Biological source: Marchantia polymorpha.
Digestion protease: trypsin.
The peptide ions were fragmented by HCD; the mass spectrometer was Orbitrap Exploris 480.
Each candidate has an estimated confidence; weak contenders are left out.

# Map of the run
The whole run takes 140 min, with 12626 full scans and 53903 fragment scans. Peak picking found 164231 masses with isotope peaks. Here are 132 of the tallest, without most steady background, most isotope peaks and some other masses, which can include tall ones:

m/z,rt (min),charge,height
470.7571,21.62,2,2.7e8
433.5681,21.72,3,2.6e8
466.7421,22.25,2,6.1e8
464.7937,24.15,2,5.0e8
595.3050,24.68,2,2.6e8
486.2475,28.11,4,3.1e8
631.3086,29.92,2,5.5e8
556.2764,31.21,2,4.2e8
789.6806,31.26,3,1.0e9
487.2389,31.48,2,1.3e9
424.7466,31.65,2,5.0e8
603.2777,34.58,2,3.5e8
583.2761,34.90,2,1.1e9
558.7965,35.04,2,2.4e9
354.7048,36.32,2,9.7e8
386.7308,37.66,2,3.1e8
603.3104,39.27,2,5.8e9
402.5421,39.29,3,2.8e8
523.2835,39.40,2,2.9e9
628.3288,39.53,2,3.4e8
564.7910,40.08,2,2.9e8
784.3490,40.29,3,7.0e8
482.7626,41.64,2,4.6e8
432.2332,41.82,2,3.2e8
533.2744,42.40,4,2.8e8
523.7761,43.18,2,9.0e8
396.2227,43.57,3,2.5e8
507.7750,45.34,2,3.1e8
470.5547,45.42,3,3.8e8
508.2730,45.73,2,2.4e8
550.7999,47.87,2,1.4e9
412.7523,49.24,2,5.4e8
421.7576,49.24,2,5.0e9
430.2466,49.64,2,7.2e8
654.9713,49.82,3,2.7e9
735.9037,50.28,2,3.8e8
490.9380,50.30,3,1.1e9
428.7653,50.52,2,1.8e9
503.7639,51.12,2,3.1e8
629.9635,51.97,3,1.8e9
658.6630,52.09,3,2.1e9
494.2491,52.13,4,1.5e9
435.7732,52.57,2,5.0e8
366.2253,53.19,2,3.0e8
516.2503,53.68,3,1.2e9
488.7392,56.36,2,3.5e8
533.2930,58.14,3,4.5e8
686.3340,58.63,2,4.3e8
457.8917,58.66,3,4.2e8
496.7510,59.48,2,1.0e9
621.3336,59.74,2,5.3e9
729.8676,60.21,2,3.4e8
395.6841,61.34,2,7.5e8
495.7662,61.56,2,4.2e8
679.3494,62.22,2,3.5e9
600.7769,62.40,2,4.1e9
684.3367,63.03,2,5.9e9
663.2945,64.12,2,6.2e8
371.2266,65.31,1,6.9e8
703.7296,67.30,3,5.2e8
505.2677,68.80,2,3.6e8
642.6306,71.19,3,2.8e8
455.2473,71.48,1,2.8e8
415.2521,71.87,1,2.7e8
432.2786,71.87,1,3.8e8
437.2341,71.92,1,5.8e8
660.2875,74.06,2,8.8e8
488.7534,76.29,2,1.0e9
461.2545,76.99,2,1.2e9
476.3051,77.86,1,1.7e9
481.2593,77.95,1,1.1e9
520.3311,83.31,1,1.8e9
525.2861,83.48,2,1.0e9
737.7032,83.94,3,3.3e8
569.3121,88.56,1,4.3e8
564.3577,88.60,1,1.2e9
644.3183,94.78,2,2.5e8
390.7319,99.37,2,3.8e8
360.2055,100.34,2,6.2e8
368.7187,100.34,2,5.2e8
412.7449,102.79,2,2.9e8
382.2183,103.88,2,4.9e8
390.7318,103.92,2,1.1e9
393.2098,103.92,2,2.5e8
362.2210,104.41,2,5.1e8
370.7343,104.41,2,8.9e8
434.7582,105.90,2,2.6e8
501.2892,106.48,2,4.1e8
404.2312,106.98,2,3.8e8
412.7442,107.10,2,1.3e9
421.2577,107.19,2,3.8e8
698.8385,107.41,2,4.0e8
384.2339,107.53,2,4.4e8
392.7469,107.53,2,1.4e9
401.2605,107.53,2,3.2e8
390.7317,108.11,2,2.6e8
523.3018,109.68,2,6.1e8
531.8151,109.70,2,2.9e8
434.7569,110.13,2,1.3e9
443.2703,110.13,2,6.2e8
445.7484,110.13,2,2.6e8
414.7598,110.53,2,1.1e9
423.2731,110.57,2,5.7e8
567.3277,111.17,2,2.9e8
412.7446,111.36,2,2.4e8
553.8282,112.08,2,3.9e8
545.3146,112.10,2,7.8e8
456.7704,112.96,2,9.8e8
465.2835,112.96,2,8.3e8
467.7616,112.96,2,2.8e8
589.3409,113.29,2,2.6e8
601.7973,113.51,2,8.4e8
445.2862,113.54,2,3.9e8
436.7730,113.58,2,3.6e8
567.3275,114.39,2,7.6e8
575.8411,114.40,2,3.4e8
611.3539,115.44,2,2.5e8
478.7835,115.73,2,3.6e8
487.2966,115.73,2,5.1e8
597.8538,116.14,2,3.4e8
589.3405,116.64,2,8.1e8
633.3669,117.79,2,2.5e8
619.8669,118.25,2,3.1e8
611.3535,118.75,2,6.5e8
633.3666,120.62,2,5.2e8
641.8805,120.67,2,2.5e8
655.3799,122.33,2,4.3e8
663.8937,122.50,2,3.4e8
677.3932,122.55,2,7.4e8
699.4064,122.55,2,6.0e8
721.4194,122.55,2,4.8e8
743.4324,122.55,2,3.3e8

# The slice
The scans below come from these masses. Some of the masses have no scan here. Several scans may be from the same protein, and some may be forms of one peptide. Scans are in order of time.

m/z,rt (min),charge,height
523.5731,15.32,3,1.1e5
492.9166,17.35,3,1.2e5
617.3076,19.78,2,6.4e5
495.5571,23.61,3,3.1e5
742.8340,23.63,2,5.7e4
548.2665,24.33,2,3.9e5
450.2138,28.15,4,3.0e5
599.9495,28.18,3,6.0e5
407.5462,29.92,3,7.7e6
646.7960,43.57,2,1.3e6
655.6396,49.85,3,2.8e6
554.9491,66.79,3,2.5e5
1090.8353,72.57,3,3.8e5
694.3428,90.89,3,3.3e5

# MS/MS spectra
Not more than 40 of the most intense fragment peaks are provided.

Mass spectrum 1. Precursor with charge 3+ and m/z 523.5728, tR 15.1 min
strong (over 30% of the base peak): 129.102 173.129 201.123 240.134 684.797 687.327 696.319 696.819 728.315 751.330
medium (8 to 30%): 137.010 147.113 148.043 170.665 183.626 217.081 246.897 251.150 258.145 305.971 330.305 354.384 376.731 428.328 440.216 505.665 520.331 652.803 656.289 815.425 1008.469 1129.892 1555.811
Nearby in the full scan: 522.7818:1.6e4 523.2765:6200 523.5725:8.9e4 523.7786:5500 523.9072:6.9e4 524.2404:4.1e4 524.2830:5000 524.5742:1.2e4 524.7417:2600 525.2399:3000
Peptide: LSGSSEEKPSSGM(+15.99)EK (confident, 99%)
Protein: NADH:ubiquinone oxidoreductase intermediate-associated protein 30 domain-containing protein (AXG93_3658s1030, A0A176VM39)
Ions assigned: 129.102 y1-18; 147.113 y1; 173.129 a2; 201.123 b2; 217.081 int SE; 240.134 b3-18; 258.145 b3; 440.216 y8^2+; 652.803 y13-64^2+; 656.289 y12^2+; 684.797 y13^2+; 687.327 y7-64; 696.319 y14-64^2+; 696.819 y14-64^2+ M+1; 728.315 y14^2+; 751.330 y7; 815.425 y8-64; 1008.469 y9

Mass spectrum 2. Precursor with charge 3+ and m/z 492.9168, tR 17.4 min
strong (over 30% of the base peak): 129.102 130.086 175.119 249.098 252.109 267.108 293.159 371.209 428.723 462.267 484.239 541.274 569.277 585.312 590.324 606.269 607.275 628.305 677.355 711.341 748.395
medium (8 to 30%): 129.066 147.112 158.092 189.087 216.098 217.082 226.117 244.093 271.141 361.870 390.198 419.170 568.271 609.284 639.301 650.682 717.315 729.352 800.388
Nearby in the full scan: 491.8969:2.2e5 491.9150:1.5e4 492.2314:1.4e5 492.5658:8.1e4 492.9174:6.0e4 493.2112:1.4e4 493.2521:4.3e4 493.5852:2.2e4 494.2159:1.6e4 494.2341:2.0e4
Peptide: SRPAESTASQSTVR (confident, 99%)
Protein: BAR domain-containing protein (AXG93_4368s2360, A0A176W0Q8)
Ions assigned: 158.092 y1-17; 175.119 y1; 271.141 b5^2+; 462.267 y4; 541.274 b5; 590.324 y5; 628.305 b6; 677.355 y6; 711.341 b7-18; 729.352 b7; 748.395 y7; 800.388 b8

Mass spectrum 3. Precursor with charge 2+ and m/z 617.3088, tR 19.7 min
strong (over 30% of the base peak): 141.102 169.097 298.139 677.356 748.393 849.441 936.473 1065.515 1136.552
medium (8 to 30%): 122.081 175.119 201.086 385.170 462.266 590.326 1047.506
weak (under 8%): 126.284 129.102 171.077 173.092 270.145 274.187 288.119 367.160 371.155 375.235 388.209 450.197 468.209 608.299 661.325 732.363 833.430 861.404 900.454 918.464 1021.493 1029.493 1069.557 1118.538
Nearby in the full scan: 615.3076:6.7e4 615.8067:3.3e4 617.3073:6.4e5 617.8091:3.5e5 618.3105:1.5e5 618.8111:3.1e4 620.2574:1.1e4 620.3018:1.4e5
Against scan 2, this peptide measures about 243.13 Da lighter. Shared peaks include that scan's y1, y4, y5, y6 and y7. Moved by the same mass: scan 2's b5 to 298.139 (b3 here), b6 to 385.170 (b4 here).
Peptide: PAESTASQSTVR (confident, 99%)
Protein: BAR domain-containing protein (AXG93_4368s2360, A0A176W0Q8)
Ions assigned: 141.102 a2; 169.097 b2; 173.092 int TA; 175.119 y1; 201.086 int AE; 270.145 a3; 274.187 y2; 288.119 int AES; 298.139 b3; 367.160 b4-18; 375.235 y3; 385.170 b4; 462.266 y4; 468.209 b5-18; 590.326 y5; 608.299 parent-18^2+; 677.356 y6; 748.393 y7; 849.441 y8; 918.464 y9-18; 936.473 y9; 1047.506 y10-18; 1065.515 y10; 1118.538 y11-18; 1136.552 y11

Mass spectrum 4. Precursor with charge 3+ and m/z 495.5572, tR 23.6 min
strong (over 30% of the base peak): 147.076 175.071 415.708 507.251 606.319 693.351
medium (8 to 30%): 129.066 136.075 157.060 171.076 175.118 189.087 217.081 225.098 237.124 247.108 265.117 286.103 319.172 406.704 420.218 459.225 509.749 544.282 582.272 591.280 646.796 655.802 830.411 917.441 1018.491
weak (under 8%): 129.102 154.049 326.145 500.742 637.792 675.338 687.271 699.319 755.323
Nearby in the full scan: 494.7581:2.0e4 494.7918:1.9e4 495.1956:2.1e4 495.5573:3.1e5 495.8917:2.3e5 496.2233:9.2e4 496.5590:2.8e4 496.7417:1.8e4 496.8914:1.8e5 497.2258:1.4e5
Peptide: SSEYTSHSVSTSGR (confident, 99%)
Protein: BAR domain-containing protein (AXG93_4368s2360, A0A176W0Q8)
Ions assigned: 136.075 imm. Y; 147.076 a2; 157.060 b2-18; 171.076 int TS-18; 175.071 b2; 175.118 y1; 189.087 int TS; 217.081 int SE; 225.098 int SH; 237.124 int YT-28; 247.108 int YT-18; 265.117 int YT; 286.103 b3-18; 319.172 y3; 326.145 int TSH; 406.704 y8-18^2+; 415.708 y8^2+; 420.218 y4; 459.225 y9^2+; 500.742 y10-18^2+; 507.251 y5; 509.749 y10^2+; 582.272 y11-18^2+; 591.280 y11^2+; 606.319 y6; 646.796 y12-18^2+; 655.802 y12^2+; 675.338 y7-18; 693.351 y7; 699.319 y13^2+; 830.411 y8; 917.441 y9; 1018.491 y10

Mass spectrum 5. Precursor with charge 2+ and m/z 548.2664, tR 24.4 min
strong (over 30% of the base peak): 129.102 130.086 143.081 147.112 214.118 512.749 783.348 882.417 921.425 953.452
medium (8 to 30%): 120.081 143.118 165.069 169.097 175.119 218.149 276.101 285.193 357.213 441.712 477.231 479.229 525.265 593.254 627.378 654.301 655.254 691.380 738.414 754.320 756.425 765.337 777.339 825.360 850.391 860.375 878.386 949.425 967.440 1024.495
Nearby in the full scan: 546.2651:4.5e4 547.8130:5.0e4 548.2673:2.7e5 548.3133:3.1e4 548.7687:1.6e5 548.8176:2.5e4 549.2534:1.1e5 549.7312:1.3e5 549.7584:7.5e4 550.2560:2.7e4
Peptide: unidentified

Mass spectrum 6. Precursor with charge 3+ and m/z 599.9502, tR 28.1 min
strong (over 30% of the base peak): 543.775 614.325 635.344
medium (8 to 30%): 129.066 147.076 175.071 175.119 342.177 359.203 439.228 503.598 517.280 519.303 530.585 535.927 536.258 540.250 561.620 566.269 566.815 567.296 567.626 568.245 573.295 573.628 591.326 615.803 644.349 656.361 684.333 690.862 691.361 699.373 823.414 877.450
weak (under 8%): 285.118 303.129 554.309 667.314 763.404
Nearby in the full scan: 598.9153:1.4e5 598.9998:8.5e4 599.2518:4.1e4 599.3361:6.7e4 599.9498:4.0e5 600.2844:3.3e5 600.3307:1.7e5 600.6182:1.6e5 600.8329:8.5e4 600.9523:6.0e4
Peptide: SSQQHVRPPS(+79.97)PSAPSR (probable, 95%)
Protein: BAR domain-containing protein (AXG93_4368s2360, A0A176W0Q8)
Ions assigned: 147.076 a2; 175.071 b2; 175.119 y1; 285.118 b3-18; 303.129 b3; 342.177 y3-17; 359.203 y3; 439.228 y9-98^2+; 540.250 a5; 543.775 b10-98^2+; 566.269 y10^2+; 566.815 y11-98^2+; 567.296 parent-98^3+; 567.626 parent-98^3+ M+1; 568.245 b5; 614.325 y6; 615.803 y11^2+; 635.344 y12-98^2+; 667.314 b6; 684.333 y12^2+; 699.373 y13-98^2+; 763.404 y14-98^2+; 823.414 b7; 877.450 y9-98

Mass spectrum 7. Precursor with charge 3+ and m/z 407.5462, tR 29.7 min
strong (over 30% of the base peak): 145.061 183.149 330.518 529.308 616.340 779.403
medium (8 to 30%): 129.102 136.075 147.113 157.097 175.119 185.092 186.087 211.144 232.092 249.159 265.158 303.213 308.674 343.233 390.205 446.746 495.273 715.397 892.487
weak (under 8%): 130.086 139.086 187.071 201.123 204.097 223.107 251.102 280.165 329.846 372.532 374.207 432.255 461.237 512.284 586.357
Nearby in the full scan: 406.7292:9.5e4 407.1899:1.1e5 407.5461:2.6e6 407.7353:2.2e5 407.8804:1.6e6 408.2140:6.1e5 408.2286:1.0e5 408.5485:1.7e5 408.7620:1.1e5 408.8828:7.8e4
Peptide: TLQFDSPERK (probable, 95%)
Protein: Uncharacterized protein (Mp_3g15450, A0AAF6B139)
Ions assigned: 129.102 y1-18; 130.086 y1-17; 147.113 y1; 265.158 y4^2+; 303.213 y2; 308.674 y5^2+; 432.255 y3; 512.284 y4-17; 529.308 y4; 616.340 y5

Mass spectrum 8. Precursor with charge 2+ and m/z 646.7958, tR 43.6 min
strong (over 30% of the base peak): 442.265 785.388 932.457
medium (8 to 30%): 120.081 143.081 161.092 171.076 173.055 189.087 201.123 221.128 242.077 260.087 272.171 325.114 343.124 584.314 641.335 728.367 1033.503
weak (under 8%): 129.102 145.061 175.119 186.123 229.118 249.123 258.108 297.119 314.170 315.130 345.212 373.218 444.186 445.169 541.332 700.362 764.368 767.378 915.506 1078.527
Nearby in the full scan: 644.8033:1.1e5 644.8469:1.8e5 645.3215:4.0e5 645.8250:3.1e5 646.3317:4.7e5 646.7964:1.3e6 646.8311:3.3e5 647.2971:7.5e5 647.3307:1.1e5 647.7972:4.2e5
Peptide: DGSTFGSGPNTPR (confident, 99%)
Protein: BAR domain-containing protein (AXG93_4368s2360, A0A176W0Q8)
Ions assigned: 120.081 imm. F; 145.061 a2; 161.092 int ST-28; 171.076 int ST-18; 173.055 b2; 175.119 y1; 189.087 int ST; 221.128 int TF-28; 242.077 b3-18; 249.123 int TF; 260.087 b3; 272.171 y2; 343.124 b4-18; 373.218 y3; 584.314 y5; 641.335 y6; 728.367 y7; 767.378 y8-18; 785.388 y8; 932.457 y9; 1033.503 y10

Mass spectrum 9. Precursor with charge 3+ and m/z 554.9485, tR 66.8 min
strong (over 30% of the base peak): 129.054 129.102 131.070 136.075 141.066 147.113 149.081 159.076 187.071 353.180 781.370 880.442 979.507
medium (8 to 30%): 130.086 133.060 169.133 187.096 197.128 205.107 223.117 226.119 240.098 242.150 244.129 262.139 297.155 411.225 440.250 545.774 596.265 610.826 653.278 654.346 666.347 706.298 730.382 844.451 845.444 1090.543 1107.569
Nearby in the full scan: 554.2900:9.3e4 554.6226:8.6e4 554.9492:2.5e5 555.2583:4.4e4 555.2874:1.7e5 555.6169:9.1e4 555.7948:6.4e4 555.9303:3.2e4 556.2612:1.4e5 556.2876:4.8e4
Peptide: ADQQLQVVKDEFDK (confident, 99%)
Protein: BAR domain-containing protein (AXG93_4368s2360, A0A176W0Q8)
Ions assigned: 129.102 y1-18; 130.086 y1-17; 147.113 y1; 159.076 a2; 187.071 b2; 205.107 y3^2+; 244.129 y2-18; 262.139 y2; 545.774 y9-17^2+; 610.826 y10^2+; 653.278 y5; 666.347 y11-17^2+; 781.370 y6; 880.442 y7; 979.507 y8; 1090.543 y9-17; 1107.569 y9

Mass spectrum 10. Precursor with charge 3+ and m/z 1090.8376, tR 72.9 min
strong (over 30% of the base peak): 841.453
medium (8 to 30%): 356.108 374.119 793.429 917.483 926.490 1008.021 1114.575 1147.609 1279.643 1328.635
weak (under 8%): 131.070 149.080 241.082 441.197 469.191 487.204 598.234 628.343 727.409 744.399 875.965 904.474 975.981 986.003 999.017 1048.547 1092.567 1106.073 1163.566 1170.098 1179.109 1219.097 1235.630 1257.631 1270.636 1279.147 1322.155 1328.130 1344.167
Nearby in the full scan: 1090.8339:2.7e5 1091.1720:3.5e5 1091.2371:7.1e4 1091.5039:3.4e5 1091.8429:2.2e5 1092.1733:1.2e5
Peptide: EEDLESNQGGVYTS(+79.97)PPPSRPPPEVPTGPTR (probable, 90%)
Protein: BAR domain-containing protein (AXG93_4368s2360, A0A176W0Q8)
Ions assigned: 241.082 b2-18; 356.108 b3-18; 374.119 b3; 469.191 b4-18; 487.204 b4; 598.234 b5-18; 628.343 y6; 727.409 y7; 744.399 y14^2+; 841.453 y16^2+; 875.965 y17-98^2+; 926.490 y18-98^2+; 1008.021 y19-98^2+; 1114.575 y22-98^2+; 1147.609 y11; 1163.566 y22^2+; 1235.630 y24-98^2+; 1279.147 y25-98^2+; 1279.643 y25-98^2+ M+1; 1328.130 y25^2+; 1328.635 y25^2+ M+1

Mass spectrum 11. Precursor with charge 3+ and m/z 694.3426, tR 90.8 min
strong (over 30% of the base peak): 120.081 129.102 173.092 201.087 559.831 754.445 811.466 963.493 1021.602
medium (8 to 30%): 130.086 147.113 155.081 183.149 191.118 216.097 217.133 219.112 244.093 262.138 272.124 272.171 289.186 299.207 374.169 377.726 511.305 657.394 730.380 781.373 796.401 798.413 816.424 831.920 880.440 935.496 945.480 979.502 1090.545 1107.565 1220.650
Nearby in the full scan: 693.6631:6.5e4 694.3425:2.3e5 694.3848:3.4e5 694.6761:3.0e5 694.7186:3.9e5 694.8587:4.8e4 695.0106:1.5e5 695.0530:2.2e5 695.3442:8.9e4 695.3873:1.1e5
Against scan 9, the neutral mass is about 418.18 Da heavier. Shared peaks include that scan's y1, y2, y6, y7, y8 and y9.
Peptide: AEAFADQQLQVVKDEFDK (confident, 99%)
Protein: BAR domain-containing protein (AXG93_4368s2360, A0A176W0Q8)
Ions assigned: 120.081 imm. F; 129.102 y1-18; 130.086 y1-17; 147.113 y1; 173.092 a2; 191.118 int AF-28; 201.087 b2; 216.097 int DQ-28; 219.112 int AF; 244.093 int DQ; 262.138 y2; 272.124 b3; 730.380 y12-17^2+; 781.373 y6; 796.401 y13^2+; 831.920 y14^2+; 880.440 y7; 979.502 y8; 1090.545 y9-17; 1107.565 y9; 1220.650 y10
Apparently also in the isolation window: KAVPFEGSFPPLGPPTAVAAK/3 at m/z 694.39, with 289.186 y3; 299.207 b3; 657.394 y7; 754.445 y8; 811.466 y9; 816.424 b8; 963.493 b9; 1021.602 y11

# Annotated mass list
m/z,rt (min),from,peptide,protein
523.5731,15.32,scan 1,LSGSSEEKPSSGM(+15.99)EK,NADH:ubiquinone oxidoreductase intermediate-associated protein 30 domain-containing protein (A0A176VM39)
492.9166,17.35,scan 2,SRPAESTASQSTVR,BAR domain-containing protein (A0A176W0Q8)
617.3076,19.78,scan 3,PAESTASQSTVR,BAR domain-containing protein (A0A176W0Q8)
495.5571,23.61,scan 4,SSEYTSHSVSTSGR,BAR domain-containing protein (A0A176W0Q8)
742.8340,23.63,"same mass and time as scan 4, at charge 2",SSEYTSHSVSTSGR,BAR domain-containing protein (A0A176W0Q8)
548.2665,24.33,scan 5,no label,-
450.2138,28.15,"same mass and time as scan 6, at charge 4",SSQQHVRPPS(+79.97)PSAPSR,BAR domain-containing protein (A0A176W0Q8)
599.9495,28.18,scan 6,SSQQHVRPPS(+79.97)PSAPSR,BAR domain-containing protein (A0A176W0Q8)
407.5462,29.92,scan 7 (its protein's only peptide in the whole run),TLQFDSPERK,Uncharacterized protein (A0AAF6B139) (rests on one peptide)
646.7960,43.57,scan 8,DGSTFGSGPNTPR,BAR domain-containing protein (A0A176W0Q8)
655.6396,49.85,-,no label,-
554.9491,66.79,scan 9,ADQQLQVVKDEFDK,BAR domain-containing protein (A0A176W0Q8)
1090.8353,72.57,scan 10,EEDLESNQGGVYTS(+79.97)PPPSRPPPEVPTGPTR,BAR domain-containing protein (A0A176W0Q8)
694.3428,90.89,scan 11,AEAFADQQLQVVKDEFDK,BAR domain-containing protein (A0A176W0Q8)

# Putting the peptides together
- Scans 2, 3, 4, 6, 8, 9, 10 and 11: 8 peptides of BAR domain-containing protein (AXG93_4368s2360, A0A176W0Q8). These scans cover residues 197-214, 384-396, 452-481, 492-505, 712-725 and 838-853 of its 909 residues.